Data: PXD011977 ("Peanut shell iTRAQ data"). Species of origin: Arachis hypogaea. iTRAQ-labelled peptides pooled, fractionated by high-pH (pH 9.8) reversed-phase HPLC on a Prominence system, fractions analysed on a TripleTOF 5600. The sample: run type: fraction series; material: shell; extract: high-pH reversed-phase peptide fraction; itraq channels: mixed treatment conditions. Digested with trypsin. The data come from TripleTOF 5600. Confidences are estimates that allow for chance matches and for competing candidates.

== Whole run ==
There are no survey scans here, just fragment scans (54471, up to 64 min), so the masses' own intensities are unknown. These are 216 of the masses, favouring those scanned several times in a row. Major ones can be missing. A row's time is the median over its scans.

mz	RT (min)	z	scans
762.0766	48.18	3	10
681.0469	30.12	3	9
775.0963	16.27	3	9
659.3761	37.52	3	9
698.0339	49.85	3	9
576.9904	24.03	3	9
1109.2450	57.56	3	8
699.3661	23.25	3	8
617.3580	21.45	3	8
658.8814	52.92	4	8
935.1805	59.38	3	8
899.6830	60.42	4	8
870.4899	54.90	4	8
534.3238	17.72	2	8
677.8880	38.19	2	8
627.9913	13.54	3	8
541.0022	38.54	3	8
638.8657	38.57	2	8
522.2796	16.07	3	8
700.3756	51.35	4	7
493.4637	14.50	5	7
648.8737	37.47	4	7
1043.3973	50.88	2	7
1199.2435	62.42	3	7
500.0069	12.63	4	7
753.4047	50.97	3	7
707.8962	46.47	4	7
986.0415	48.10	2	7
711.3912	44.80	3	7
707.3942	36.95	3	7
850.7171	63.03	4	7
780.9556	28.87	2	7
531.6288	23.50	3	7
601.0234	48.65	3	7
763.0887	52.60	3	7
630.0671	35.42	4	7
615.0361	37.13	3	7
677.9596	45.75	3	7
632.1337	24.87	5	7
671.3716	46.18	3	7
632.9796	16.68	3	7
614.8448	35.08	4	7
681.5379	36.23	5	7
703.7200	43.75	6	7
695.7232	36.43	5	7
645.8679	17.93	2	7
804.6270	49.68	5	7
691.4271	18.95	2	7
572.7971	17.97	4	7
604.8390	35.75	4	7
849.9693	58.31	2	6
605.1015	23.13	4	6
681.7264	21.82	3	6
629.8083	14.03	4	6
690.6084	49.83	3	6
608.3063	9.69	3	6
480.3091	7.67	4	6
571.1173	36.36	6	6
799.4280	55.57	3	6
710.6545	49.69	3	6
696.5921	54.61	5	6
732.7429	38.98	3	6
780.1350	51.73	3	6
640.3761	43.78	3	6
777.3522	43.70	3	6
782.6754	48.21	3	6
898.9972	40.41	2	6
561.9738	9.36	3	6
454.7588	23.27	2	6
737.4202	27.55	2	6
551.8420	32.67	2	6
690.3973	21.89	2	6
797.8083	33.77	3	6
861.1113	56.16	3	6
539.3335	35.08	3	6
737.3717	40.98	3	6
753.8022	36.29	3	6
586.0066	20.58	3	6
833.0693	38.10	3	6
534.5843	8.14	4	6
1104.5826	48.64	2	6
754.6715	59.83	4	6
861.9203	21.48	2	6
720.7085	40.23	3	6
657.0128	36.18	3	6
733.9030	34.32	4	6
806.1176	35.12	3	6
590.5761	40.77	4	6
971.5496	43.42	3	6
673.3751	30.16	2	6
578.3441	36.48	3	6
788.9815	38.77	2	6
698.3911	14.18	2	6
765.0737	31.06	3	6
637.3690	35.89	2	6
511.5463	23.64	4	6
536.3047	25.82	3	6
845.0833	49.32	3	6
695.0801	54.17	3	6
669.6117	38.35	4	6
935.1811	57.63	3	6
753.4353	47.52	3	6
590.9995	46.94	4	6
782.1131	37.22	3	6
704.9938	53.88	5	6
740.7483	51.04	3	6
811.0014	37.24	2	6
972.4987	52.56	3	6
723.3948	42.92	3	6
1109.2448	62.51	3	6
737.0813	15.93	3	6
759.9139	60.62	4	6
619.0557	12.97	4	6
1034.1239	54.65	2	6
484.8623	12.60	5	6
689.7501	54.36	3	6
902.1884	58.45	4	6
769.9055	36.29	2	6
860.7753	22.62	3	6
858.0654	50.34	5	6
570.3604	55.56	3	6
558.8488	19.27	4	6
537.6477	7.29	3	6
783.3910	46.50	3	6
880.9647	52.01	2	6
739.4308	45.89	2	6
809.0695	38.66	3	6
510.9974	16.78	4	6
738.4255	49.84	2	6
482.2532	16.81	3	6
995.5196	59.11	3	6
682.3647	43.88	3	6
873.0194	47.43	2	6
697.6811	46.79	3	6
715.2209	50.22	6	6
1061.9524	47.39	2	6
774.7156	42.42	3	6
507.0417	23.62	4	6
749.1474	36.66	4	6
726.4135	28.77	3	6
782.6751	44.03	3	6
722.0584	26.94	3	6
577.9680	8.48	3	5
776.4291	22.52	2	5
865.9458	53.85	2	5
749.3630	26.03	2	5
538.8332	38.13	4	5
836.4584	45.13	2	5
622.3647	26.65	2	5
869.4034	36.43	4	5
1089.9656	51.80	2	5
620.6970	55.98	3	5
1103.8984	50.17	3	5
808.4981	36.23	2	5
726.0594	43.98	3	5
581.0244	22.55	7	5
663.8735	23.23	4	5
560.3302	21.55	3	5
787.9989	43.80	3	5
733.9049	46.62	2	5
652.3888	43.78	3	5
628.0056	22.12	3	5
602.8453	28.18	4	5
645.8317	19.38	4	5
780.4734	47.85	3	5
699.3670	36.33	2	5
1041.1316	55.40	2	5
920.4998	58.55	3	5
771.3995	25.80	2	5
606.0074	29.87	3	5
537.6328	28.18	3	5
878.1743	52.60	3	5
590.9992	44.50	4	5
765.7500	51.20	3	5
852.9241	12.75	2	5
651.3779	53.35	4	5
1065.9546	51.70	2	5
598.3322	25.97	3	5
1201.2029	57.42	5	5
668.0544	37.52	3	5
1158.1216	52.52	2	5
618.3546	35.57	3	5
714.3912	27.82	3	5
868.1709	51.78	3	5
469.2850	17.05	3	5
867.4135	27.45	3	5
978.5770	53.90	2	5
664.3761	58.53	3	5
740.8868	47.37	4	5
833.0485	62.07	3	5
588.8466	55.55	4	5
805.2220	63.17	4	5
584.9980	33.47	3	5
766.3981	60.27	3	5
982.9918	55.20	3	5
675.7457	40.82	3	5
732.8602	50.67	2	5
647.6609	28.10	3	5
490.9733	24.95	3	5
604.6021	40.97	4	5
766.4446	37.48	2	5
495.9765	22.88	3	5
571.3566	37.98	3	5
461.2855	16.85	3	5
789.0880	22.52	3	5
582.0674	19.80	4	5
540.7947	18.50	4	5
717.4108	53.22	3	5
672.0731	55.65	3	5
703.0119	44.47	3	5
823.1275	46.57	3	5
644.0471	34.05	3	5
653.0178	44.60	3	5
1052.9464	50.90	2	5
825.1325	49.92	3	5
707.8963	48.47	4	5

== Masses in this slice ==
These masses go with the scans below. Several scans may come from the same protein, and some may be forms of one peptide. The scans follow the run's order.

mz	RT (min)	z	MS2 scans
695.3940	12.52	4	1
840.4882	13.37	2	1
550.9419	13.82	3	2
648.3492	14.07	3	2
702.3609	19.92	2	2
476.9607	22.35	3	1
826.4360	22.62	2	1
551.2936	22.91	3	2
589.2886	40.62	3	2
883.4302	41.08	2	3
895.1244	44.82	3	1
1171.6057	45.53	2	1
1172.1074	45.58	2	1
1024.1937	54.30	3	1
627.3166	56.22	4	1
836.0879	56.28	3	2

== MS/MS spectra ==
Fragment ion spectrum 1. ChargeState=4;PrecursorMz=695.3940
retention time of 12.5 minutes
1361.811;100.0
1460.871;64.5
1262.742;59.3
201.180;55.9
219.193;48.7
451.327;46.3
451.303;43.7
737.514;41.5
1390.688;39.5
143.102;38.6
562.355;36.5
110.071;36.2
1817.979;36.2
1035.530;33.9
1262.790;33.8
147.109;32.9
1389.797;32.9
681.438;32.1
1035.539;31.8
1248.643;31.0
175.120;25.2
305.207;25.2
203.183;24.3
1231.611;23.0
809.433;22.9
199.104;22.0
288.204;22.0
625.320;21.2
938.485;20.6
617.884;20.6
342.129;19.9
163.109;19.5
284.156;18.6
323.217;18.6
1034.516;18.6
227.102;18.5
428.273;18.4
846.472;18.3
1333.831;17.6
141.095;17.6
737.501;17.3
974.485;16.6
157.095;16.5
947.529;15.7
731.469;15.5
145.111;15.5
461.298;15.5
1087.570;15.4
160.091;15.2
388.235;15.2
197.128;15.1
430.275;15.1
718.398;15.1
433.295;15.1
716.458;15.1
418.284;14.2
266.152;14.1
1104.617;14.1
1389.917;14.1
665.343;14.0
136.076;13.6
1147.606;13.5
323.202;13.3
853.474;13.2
Annotated peaks:
- 451.327: y1 +K(+304.21)
- 809.433: y4 +DDQ
- 938.485: y5 +E
- 1035.530: y6 +P
- 737.514: b1 +(+304.21)-K(+304.21)
- 1262.742: b6
- 1361.811: b7 +V
- 1460.871: b8 +V
- 562.355: y2-NH3
- 1333.831: a7
- 1389.797: precursor²⁺
- 342.129: int. PED
- 625.320: int. PTPTEV
Possible peptides:
- (+304.21)-K(+304.21)PTPTEVVPVSPEDDQK(+304.21): very high, 99%
Source protein: Pyruvate kinase (DS421_19g676130, A0A6B9VHT6)

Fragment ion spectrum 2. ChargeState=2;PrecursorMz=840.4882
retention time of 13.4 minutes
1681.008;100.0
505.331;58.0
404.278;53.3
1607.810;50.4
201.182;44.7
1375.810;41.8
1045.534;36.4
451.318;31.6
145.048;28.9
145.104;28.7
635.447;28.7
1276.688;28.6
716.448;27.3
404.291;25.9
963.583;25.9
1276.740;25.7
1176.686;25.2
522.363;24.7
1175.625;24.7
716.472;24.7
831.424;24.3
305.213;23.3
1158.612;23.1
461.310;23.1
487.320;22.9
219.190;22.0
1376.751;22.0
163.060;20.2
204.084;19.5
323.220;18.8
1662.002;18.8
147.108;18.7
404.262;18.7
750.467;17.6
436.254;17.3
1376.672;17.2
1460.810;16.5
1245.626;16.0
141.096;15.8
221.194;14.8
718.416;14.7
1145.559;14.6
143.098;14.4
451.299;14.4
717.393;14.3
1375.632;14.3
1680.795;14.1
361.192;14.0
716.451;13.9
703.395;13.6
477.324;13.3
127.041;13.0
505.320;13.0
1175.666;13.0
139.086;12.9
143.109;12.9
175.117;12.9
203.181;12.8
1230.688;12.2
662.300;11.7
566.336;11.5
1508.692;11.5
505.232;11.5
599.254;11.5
Annotated peaks:
- 451.318: y1 +K(+304.21)
- 522.363: y2 +A
- 635.447: y3 +I
- 750.467: y4 +D
- 963.583: y6 +NV
- 1175.666: y8 +PN(+0.98)
- 1276.688: y9 +T
- 404.278: b1 +(+304.21)-V
- 505.331: b2 +T
- 1045.534: b7
- 1158.612: b8 +I
- 487.320: b2-H2O
- 305.213: whole tag
Possible peptides:
- (+304.21)-VTPN(+0.98)NVDIAK(+304.21): high, 90%
Source protein: Proteasome subunit alpha type (DS421_19g670910, A0A6B9VCC4)

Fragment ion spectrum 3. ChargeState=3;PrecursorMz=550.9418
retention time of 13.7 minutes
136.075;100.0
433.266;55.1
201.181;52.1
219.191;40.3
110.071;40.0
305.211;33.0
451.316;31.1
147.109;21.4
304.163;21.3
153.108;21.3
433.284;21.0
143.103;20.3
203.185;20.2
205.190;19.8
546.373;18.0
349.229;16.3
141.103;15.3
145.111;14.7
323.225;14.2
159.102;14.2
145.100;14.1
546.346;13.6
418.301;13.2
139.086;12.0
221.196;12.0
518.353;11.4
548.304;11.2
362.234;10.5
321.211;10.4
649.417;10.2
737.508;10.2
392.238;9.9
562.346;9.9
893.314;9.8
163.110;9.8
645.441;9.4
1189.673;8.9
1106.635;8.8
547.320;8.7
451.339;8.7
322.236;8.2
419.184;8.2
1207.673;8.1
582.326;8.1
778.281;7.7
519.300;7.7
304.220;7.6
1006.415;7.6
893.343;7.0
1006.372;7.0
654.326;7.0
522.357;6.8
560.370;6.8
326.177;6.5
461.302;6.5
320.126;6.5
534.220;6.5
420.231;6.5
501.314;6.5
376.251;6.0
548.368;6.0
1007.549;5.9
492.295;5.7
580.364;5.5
Annotated peaks:
- 304.163: y2 +ER
- 419.184: y3 +D
- 534.220: y4 +D
- 778.281: y6 +ED
- 893.314: y7 +D
- 1006.415: y8 +L
- 433.266: b1 +(+304.21)-Q
- 546.346: b2 +L
- 518.353: a2
- 305.211: whole tag
Possible peptides:
- (+304.21)-QLVLDEDDDER: high, 90%
Source protein: HECT-type E3 ubiquitin transferase (Ahy_B03g067959, A0A445A868)

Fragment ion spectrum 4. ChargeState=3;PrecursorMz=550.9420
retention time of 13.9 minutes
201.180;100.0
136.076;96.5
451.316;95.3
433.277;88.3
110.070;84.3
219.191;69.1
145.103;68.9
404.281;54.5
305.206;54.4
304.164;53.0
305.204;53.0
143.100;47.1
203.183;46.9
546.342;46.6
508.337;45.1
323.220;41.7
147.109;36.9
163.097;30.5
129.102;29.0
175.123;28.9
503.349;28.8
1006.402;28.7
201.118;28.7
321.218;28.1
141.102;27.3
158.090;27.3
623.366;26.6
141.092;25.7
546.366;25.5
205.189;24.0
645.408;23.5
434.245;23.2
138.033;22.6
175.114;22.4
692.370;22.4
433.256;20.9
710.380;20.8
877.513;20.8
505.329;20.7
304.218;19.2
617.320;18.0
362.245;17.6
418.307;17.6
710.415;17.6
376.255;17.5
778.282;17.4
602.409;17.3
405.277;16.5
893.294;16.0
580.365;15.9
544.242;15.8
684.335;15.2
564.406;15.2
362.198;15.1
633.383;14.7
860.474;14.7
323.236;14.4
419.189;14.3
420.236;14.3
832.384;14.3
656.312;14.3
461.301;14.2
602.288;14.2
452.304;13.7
The same precursor as scan 3 and at about the same time. Recurring here: scan 3's b1, y2, y3, y6 and y8.
Annotated peaks:
- 175.123: y1 +R
- 304.164: y2 +E
- 419.189: y3 +D
- 778.282: y6 +EDD
- 1006.402: y8 +LD
- 433.277: b1 +(+304.21)-Q
- 546.366: b2 +L
- 158.090: y1-NH3
- 544.242: y9-H2O²⁺
- 405.277: a1
Possible peptides:
- (+304.21)-QLVLDEDDDER: high, 90%
Source protein: HECT-type E3 ubiquitin transferase (Ahy_B03g067959, A0A445A868)

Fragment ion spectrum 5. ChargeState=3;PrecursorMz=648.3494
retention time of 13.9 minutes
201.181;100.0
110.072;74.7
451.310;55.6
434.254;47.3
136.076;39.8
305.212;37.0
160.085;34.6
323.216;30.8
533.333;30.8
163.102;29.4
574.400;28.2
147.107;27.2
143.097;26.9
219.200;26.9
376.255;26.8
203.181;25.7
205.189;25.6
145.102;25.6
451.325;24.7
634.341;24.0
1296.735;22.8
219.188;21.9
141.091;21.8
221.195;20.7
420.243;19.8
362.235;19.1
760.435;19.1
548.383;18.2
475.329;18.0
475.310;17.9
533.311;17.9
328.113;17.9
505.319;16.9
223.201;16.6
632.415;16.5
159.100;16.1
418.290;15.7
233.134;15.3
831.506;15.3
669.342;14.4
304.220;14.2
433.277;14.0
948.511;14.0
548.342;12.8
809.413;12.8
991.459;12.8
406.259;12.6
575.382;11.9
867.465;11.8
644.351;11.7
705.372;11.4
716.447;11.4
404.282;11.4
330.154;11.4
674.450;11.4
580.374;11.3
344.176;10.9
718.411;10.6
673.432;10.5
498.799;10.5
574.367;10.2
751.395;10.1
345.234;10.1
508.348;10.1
Annotated peaks: nothing assigned
Possible peptides: not identified

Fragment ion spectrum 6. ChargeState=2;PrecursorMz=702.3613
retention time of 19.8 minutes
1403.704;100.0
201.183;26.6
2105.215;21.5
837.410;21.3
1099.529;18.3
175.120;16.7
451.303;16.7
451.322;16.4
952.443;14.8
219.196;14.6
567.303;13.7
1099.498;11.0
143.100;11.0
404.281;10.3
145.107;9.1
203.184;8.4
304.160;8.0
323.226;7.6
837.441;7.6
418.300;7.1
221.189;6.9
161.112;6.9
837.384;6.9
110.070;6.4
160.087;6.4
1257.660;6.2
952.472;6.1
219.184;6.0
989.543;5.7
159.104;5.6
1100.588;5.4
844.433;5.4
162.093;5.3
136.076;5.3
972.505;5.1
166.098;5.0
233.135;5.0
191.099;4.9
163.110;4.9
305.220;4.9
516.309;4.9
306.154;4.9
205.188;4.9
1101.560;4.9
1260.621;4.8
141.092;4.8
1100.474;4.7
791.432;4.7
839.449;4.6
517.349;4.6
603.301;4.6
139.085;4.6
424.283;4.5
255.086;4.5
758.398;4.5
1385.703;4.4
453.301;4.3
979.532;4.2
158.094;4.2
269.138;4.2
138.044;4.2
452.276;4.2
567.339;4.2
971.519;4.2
Annotated peaks:
- 175.120: y1 +R
- 304.160: y2 +E
- 603.301: y5 +AVE
- 837.410: y7 +SF
- 952.443: y8 +N(+0.98)
- 452.276: b1 +(+304.21)-F
- 567.303: b2 +N(+0.98)
- 971.519: b6
- 158.094: y1-NH3
- 424.283: a1
- 1403.704: precursor
Possible peptides:
- (+304.21)-FN(+0.98)SFAVEER: very high, 99%
Source protein: Mitochondrial glycoprotein (Ahy_B06g085656, A0A444YV84)

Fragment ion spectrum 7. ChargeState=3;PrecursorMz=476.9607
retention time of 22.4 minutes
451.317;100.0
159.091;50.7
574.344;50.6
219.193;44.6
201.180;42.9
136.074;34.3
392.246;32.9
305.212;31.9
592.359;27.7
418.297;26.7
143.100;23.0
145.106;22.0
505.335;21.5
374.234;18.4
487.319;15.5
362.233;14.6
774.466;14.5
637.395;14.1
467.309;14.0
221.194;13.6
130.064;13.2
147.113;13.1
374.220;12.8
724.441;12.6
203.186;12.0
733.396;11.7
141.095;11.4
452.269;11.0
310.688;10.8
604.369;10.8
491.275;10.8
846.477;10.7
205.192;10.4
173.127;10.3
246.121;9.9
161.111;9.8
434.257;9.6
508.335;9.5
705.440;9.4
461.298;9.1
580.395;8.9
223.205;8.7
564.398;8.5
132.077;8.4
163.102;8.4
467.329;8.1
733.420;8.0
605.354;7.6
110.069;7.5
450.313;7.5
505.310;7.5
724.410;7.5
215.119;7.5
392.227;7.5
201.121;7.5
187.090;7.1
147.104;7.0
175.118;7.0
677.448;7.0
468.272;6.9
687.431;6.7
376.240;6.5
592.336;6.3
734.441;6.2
Annotated peaks:
- 451.317: y1 +K(+304.21)
- 637.395: y2 +W
- 592.359: b3 +(+304.21)-VTS
- 705.440: b4 +I
- 310.688: y2-NH3²⁺
- 487.319: b2-H2O
- 574.344: b3-H2O
- 687.431: b4-H2O
- 774.466: b5-H2O
- 677.448: a4
- 159.091: imm. W
- 305.212: whole tag
Possible peptides:
- (+304.21)-VTSISWK(+304.21): very high, 98%
Source protein: Tr-type G domain-containing protein (Ahy_B03g066710, A0A445A4N8)

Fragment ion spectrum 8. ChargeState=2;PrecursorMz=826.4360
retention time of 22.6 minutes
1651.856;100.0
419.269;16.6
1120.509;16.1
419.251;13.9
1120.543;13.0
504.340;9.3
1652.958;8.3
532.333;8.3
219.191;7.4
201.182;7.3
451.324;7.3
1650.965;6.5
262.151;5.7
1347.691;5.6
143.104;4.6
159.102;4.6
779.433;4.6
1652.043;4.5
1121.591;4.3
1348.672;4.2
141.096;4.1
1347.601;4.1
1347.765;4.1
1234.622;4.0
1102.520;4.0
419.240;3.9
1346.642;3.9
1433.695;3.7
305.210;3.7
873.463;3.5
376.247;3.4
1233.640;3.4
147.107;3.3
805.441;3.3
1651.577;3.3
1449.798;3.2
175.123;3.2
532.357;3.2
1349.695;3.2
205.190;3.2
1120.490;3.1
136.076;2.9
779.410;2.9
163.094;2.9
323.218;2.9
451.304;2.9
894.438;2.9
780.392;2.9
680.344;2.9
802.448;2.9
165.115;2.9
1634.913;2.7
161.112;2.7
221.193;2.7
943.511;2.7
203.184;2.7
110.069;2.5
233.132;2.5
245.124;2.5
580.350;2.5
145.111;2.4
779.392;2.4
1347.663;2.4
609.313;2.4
Annotated peaks:
- 262.151: y2 +SR
- 680.344: y6
- 779.410: y7 +V
- 894.438: y8 +D
- 1120.543: y10 +PE
- 419.251: b1 +(+304.21)-N
- 532.333: b2 +I
- 873.463: b5 +PED
- 245.124: y2-NH3
- 1102.520: y10-H2O
- 504.340: a2
- 1651.856: precursor
Possible peptides:
- (+304.21)-NIPEDVAFAESR: very high, 99%
Source protein: urease (Ahy_A10g050566, A0A445B9Q6)

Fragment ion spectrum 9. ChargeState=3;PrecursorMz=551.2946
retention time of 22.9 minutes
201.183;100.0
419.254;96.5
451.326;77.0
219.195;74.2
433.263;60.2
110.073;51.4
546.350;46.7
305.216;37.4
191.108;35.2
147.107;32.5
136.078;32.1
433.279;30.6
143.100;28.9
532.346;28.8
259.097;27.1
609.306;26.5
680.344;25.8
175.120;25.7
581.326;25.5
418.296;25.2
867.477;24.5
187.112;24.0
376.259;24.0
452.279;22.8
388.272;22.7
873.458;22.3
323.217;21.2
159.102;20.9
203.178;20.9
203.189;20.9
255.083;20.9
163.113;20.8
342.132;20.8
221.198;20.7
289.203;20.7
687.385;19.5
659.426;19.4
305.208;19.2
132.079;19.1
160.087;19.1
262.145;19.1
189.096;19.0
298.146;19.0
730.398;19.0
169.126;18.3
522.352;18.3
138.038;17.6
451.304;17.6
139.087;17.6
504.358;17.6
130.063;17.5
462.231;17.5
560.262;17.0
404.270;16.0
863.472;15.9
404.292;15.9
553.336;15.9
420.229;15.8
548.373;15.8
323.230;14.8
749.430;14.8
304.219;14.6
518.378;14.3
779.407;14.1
Same neutral mass as scan 8, in a different charge state and at about the same time. Recurring here: that scan's b1, b2, b5, y6 and y7.
Annotated peaks:
- 175.120: y1 +R
- 462.231: y4 +AES
- 609.306: y5 +F
- 680.344: y6 +A
- 779.407: y7 +V
- 419.254: b1 +(+304.21)-N
- 532.346: b2 +I
- 873.458: b5 +PED
- 305.216: whole tag
Possible peptides:
- (+304.21)-NIPEDVAFAESR: high, 90%
Source protein: urease (Ahy_A10g050566, A0A445B9Q6)

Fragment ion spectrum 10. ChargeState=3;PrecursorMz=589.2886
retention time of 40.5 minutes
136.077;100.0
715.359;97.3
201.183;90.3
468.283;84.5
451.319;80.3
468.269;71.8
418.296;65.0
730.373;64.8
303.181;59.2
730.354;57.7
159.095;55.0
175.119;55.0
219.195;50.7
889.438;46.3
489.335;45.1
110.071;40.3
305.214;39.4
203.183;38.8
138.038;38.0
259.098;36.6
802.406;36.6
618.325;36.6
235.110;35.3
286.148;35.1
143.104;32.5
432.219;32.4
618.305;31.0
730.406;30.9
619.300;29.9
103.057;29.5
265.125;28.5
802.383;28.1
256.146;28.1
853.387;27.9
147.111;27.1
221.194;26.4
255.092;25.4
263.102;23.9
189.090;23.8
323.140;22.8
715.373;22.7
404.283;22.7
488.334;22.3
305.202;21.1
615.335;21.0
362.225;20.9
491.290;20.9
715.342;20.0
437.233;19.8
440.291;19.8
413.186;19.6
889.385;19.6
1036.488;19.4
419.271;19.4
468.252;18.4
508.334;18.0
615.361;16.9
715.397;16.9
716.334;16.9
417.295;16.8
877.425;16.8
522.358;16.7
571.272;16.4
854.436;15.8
Annotated peaks:
- 175.119: y1 +R
- 303.181: y2 +Q
- 432.219: y3 +E
- 618.305: y4 +W
- 715.359: y5 +P
- 802.383: y6 +S
- 1036.488: y8 +FS
- 468.269: b1 +(+304.21)-Y
- 615.335: b2 +F
- 730.373: b3 +D
- 877.425: b4 +F
- 286.148: y2-NH3
- 136.077: imm. Y
- 305.214: whole tag
Possible peptides:
- (+304.21)-YFDFSSPWEQR: very high, 99%
Source protein: NADH dehydrogenase [ubiquinone] iron-sulfur protein 3 (nad9, A0A8F3BV91)

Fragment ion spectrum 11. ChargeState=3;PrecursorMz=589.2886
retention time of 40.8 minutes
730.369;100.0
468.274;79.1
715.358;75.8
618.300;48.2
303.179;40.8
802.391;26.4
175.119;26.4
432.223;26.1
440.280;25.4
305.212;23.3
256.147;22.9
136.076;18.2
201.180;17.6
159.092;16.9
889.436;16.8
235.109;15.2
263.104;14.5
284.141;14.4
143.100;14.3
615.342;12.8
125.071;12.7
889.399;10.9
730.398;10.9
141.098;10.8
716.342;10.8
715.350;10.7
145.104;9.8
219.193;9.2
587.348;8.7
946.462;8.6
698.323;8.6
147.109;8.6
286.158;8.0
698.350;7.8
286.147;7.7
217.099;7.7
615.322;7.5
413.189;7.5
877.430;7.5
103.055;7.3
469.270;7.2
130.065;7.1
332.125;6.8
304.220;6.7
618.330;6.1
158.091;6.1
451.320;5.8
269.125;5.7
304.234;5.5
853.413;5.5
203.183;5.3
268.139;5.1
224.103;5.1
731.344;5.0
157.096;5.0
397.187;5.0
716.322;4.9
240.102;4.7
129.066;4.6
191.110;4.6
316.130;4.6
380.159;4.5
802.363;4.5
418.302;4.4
Same precursor as scan 10 and at about the same time. Shared peaks include scan 10's b3, b4, y1, y2, y3, y4, y5 and y6.
Annotated peaks:
- 175.119: y1 +R
- 303.179: y2 +Q
- 432.223: y3 +E
- 618.300: y4 +W
- 715.350: y5 +P
- 802.391: y6 +S
- 889.399: y7 +S
- 468.274: b1 +(+304.21)-Y
- 615.342: b2 +F
- 730.369: b3 +D
- 877.430: b4 +F
- 158.091: y1-NH3
- 286.147: y2-NH3
- 698.323: y5-NH3
- 946.462: b5-H2O
- 440.280: a1
- 587.348: a2
- 235.109: int. FS
- 263.104: int. FD
- 316.130: int. WE
- 136.076: imm. Y
- 159.092: imm. W
- 305.212: whole tag
Possible peptides:
- (+304.21)-YFDFSSPWEQR: very high, 99%
Source protein: NADH dehydrogenase [ubiquinone] iron-sulfur protein 3 (nad9, A0A8F3BV91)

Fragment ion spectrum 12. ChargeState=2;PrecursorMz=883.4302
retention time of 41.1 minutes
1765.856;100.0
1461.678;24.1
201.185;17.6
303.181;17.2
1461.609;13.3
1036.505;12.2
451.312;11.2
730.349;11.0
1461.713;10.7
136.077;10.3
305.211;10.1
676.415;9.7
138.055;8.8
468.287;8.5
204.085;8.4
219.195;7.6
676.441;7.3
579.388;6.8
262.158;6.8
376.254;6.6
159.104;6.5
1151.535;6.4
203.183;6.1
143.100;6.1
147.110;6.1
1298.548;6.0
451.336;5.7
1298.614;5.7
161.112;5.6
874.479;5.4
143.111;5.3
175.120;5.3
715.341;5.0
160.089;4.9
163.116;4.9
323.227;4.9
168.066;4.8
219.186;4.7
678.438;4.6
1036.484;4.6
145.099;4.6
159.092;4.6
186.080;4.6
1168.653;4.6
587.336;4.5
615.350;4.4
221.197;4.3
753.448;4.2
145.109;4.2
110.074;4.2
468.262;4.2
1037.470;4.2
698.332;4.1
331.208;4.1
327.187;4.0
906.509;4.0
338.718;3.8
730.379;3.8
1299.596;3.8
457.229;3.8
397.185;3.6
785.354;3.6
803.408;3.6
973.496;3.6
The same neutral mass as scan 10, in a different charge state. Recurring here: that scan's b2, b3, y1, y2 and y8.
Annotated peaks:
- 175.120: y1 +R
- 303.181: y2 +Q
- 1036.484: y8
- 1151.535: y9 +D
- 1298.614: y10 +F
- 468.287: b1 +(+304.21)-Y
- 615.350: b2 +F
- 730.379: b3 +D
- 698.332: y5-NH3
- 785.354: y6-NH3
- 1765.856: precursor
- 136.077: imm. Y
- 159.092: imm. W
Possible peptides:
- (+304.21)-YFDFSSPWEQR: high, 90%
Source protein: NADH dehydrogenase [ubiquinone] iron-sulfur protein 3 (nad9, A0A8F3BV91)

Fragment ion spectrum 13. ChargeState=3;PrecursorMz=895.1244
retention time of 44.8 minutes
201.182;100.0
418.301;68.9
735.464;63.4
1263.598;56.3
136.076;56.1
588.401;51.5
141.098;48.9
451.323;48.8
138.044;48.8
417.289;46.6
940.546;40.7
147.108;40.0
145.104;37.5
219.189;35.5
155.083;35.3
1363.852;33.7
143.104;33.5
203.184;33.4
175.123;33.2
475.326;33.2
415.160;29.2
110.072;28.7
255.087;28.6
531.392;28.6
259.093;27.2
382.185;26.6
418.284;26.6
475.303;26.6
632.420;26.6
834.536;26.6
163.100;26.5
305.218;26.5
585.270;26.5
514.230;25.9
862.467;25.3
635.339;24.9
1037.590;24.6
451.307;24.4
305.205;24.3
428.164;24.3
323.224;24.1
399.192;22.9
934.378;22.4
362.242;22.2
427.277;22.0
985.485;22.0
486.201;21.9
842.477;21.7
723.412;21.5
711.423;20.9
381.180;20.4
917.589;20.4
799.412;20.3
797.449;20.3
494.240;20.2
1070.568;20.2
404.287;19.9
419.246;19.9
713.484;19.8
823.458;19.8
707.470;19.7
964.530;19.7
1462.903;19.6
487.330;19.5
Annotated peaks:
- 585.270: y5
- 985.485: y9
- 1263.598: y11 +YD
- 475.326: b2 +(+304.21)-GI
- 588.401: b3 +L
- 735.464: b4 +F
- 834.536: b5 +V
- 382.185: y3-NH3
- 917.589: b6-H2O
- 707.470: a4
- 415.160: int. PGME
- 486.201: int. PGMEA
- 110.072: imm. H
- 136.076: imm. Y
Possible peptides:
- (+304.21)-GILFVTPGMEAYDGMIVGEHSR: high, 90%
Source protein: Tr-type G domain-containing protein (Ahy_B03g066710, A0A445A4N8)

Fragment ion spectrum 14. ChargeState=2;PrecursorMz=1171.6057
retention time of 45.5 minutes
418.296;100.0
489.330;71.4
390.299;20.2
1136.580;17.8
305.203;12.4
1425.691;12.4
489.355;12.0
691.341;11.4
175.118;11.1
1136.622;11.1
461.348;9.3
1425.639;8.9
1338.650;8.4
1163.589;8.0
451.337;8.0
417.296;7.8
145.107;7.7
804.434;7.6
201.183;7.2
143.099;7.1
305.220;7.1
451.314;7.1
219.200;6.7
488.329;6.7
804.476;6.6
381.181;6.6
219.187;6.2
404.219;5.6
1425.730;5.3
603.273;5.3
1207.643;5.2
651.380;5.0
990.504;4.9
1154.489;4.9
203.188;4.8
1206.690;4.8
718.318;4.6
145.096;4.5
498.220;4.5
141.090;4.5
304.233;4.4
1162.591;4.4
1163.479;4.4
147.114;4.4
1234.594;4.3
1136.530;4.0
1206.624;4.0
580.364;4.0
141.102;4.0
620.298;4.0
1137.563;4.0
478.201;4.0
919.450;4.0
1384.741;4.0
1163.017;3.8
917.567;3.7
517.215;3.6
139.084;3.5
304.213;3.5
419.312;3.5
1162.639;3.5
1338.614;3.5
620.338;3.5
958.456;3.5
Annotated peaks:
- 175.118: y1 +R
- 404.219: y3 +TQ
- 620.298: y5 +SE
- 691.341: y6 +A
- 804.434: y7 +L
- 1136.580: y10 +FAN
- 1338.614: y12 +SD
- 1425.639: y13 +S
- 418.296: b1 +(+304.21)-I
- 489.330: b2 +A
- 1206.624: b9
- 603.273: y5-NH3
- 1234.594: y11-NH3
- 390.299: a1
- 461.348: a2
- 1162.591: precursor-H2O²⁺
Possible peptides:
- (+304.21)-IAPSMLSSDFANLASETQR: very high, 99%
Source protein: Ribulose-phosphate 3-epimerase (Ahy_A10g047817, A0A445B3J5)

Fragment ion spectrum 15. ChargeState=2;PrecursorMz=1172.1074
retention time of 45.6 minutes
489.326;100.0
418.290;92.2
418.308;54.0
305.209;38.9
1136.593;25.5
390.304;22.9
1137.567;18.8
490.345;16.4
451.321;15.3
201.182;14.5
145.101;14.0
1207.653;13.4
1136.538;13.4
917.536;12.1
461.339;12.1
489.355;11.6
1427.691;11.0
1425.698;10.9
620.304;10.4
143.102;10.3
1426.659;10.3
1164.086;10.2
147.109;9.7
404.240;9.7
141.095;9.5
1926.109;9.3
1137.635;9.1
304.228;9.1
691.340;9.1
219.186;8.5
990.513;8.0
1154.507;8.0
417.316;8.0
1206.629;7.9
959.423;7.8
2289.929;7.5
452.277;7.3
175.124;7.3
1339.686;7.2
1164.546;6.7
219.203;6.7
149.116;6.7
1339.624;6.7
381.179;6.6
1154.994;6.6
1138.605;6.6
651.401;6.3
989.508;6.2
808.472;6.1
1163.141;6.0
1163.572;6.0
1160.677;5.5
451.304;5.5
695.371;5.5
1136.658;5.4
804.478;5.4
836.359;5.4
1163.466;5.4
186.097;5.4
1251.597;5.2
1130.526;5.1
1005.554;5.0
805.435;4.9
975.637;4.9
Annotated peaks:
- 620.304: y5
- 691.340: y6 +A
- 989.508: y9 +ANL
- 1251.597: y11 +DF
- 418.290: b1 +(+304.21)-I
- 489.326: b2 +A
- 917.536: b6
- 1206.629: b9 +SSD
- 390.304: a1
- 461.339: a2
- 990.513: y9 iso1
Possible peptides:
- (+304.21)-IAPSMLSSDFANLASETQR at M+1: moderate, 75%
- (+304.21)-IAPSMLSSDFAN(+0.98)LASETQR: very low, 15%
The 1 Da shift has two readings: isotope or deamidation.
Source protein: Ribulose-phosphate 3-epimerase (Ahy_A10g047817, A0A445B3J5)

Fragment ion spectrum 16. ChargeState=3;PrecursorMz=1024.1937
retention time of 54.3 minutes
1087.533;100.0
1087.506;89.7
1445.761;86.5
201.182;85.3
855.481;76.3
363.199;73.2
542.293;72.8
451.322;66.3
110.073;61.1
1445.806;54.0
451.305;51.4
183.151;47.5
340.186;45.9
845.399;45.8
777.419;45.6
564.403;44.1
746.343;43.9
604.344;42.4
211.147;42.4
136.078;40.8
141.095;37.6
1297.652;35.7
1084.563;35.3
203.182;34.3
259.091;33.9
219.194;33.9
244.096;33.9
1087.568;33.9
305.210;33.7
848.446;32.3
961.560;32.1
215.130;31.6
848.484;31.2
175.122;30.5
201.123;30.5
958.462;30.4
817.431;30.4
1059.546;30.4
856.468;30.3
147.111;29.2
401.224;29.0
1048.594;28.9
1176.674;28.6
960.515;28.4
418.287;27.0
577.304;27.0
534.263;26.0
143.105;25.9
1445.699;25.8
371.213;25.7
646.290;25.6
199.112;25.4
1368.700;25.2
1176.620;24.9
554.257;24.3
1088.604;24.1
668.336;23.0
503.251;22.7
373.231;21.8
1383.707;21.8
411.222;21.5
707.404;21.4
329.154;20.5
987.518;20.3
Annotated peaks:
- 175.122: y1 +R
- 363.199: y3 +ST
- 577.304: y5 +VD
- 777.419: y7 +SL
- 848.446: y8 +A
- 1176.620: y11 +QSL
- 1445.761: y14 +PTA
- 746.343: b6
- 845.399: b7 +V
- 1087.533: b9 +IE
- 1297.652: b11 +PI
- 340.186: int. IEP
- 411.222: int. PIEA
Possible peptides:
- (+42.01)-MDRPGFVIEPIEAQPTAQSLASLVDSTR: high, 90%
Source protein: cytidine deaminase (Ahy_A03g013219, A0A445DUZ0)

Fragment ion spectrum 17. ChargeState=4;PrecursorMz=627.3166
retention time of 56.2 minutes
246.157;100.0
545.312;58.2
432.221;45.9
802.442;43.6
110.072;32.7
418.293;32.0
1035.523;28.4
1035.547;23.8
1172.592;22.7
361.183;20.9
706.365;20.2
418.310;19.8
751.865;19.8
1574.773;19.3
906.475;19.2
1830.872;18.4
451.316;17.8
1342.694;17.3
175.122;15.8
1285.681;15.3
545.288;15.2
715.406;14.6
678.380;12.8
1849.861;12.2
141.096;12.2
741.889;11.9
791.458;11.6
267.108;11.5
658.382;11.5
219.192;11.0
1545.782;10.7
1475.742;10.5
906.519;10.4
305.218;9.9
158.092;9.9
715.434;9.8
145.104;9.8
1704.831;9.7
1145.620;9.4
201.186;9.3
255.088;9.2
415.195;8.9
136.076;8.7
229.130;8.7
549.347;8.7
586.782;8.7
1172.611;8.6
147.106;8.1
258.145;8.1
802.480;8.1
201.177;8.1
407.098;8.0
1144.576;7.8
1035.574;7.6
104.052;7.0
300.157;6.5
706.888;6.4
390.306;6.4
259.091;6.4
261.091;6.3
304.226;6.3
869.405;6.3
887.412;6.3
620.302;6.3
Annotated peaks:
- 175.122: y1 +R
- 246.157: y2 +A
- 361.183: y3 +D
- 432.221: y4 +A
- 545.312: y5 +I
- 658.382: y6 +L
- 715.406: y7 +G
- 802.442: y8 +S
- 418.293: b1 +(+304.21)-I
- 549.347: b2 +M
- 678.380: b3 +E
- 791.458: b4 +I
- 906.475: b5 +D
- 1035.523: b6 +E
- 1172.592: b7 +H
- 1285.681: b8 +I
- 1342.694: b9 +G
- 751.865: b10²⁺ +C(+57.02)
- 1704.831: b12 +AM
- 158.092: y1-NH3
- 229.130: y2-NH3
- 415.195: y4-NH3
- 887.412: b13-H2O²⁺
- 1830.872: b14-H2O
- 390.306: a1
- 258.145: int. SGL
- 261.091: int. ME
- 267.108: int. EH
- 300.157: int. IAD
- 104.052: imm. M
- 110.072: imm. H
Possible peptides:
- (+304.21)-IMEIDEHIGC(+57.02)AMSGLIADAR: very high, 99%
Source protein: Proteasome subunit alpha type (DS421_19g670910, A0A6B9VCC4)

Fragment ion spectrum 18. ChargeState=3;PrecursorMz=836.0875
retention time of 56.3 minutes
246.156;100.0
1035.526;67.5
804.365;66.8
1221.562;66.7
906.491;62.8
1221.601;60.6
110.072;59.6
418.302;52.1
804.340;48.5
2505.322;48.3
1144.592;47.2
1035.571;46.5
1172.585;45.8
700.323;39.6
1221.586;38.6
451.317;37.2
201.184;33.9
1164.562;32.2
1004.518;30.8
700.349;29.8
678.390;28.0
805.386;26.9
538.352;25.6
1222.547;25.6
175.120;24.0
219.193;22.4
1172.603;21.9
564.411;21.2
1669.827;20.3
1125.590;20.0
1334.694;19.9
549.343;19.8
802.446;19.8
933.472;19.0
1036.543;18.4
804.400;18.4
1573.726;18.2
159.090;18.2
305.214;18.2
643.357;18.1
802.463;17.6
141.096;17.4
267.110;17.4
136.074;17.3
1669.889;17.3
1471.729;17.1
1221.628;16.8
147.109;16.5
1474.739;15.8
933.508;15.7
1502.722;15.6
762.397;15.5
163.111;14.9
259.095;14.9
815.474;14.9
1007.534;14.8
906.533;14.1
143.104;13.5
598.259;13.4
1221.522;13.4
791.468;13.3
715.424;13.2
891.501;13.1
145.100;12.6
Same neutral mass as scan 17, in a different charge state and at about the same time. Shared peaks include that scan's b3, b4, b5, b6, b7, y1, y2 and y8.
Annotated peaks:
- 175.120: y1 +R
- 246.156: y2 +A
- 802.446: y8
- 933.472: y9 +M
- 1004.518: y10 +A
- 1164.562: y11 +C(+57.02)
- 1221.562: y12 +G
- 1471.729: y14 +HI
- 418.302: b1 +(+304.21)-I
- 549.343: b2 +M
- 678.390: b3 +E
- 791.468: b4 +I
- 906.491: b5 +D
- 1035.526: b6 +E
- 1172.585: b7 +H
- 1502.722: b10 +IGC(+57.02)
- 1007.534: a6
- 1474.739: a10
- 110.072: imm. H
- 305.214: whole tag
Possible peptides:
- (+304.21)-IMEIDEHIGC(+57.02)AMSGLIADAR: very high, 99%
Source protein: Proteasome subunit alpha type (DS421_19g670910, A0A6B9VCC4)

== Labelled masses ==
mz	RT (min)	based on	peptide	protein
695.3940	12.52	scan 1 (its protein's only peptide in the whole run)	(+304.21)-K(+304.21)PTPTEVVPVSPEDDQK(+304.21)	Pyruvate kinase (A0A6B9VHT6) (rests on one peptide)
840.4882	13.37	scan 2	(+304.21)-VTPN(+0.98)NVDIAK(+304.21)	Proteasome subunit alpha type (A0A6B9VCC4)
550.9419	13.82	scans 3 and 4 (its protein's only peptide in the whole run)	(+304.21)-QLVLDEDDDER	HECT-type E3 ubiquitin transferase (A0A445A868) (rests on one peptide)
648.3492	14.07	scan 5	unassigned	-
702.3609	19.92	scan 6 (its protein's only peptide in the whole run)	(+304.21)-FN(+0.98)SFAVEER	Mitochondrial glycoprotein (A0A444YV84) (rests on one peptide)
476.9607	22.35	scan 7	(+304.21)-VTSISWK(+304.21)	Tr-type G domain-containing protein (A0A445A4N8)
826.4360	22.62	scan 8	(+304.21)-NIPEDVAFAESR	urease (A0A445B9Q6)
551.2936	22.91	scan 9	(+304.21)-NIPEDVAFAESR	urease (A0A445B9Q6)
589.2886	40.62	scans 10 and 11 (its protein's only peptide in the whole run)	(+304.21)-YFDFSSPWEQR	nad9 (rests on one peptide)
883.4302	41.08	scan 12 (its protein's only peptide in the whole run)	(+304.21)-YFDFSSPWEQR	nad9 (rests on one peptide)
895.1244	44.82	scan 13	(+304.21)-GILFVTPGMEAYDGMIVGEHSR	Tr-type G domain-containing protein (A0A445A4N8)
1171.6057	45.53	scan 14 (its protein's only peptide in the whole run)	(+304.21)-IAPSMLSSDFANLASETQR	Ribulose-phosphate 3-epimerase (A0A445B3J5) (rests on one peptide)
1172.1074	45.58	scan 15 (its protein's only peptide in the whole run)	(+304.21)-IAPSMLSSDFANLASETQR at M+1 (uncertain)	Ribulose-phosphate 3-epimerase (A0A445B3J5) (rests on one peptide)
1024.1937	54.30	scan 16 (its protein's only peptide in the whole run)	(+42.01)-MDRPGFVIEPIEAQPTAQSLASLVDSTR	cytidine deaminase (A0A445DUZ0) (rests on one peptide)
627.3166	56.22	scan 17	(+304.21)-IMEIDEHIGC(+57.02)AMSGLIADAR	Proteasome subunit alpha type (A0A6B9VCC4)
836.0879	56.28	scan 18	(+304.21)-IMEIDEHIGC(+57.02)AMSGLIADAR	Proteasome subunit alpha type (A0A6B9VCC4)

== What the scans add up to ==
- Scans 2, 17 and 18: 2 peptides of Proteasome subunit alpha type (DS421_19g670910, A0A6B9VCC4). These scans cover residues 67-86 and 208-217 of its 237 residues.
- Scans 7 and 13: 2 peptides of Tr-type G domain-containing protein (Ahy_B03g066710, A0A445A4N8). These scans cover residues 122-128 and 581-602 of its 679 residues.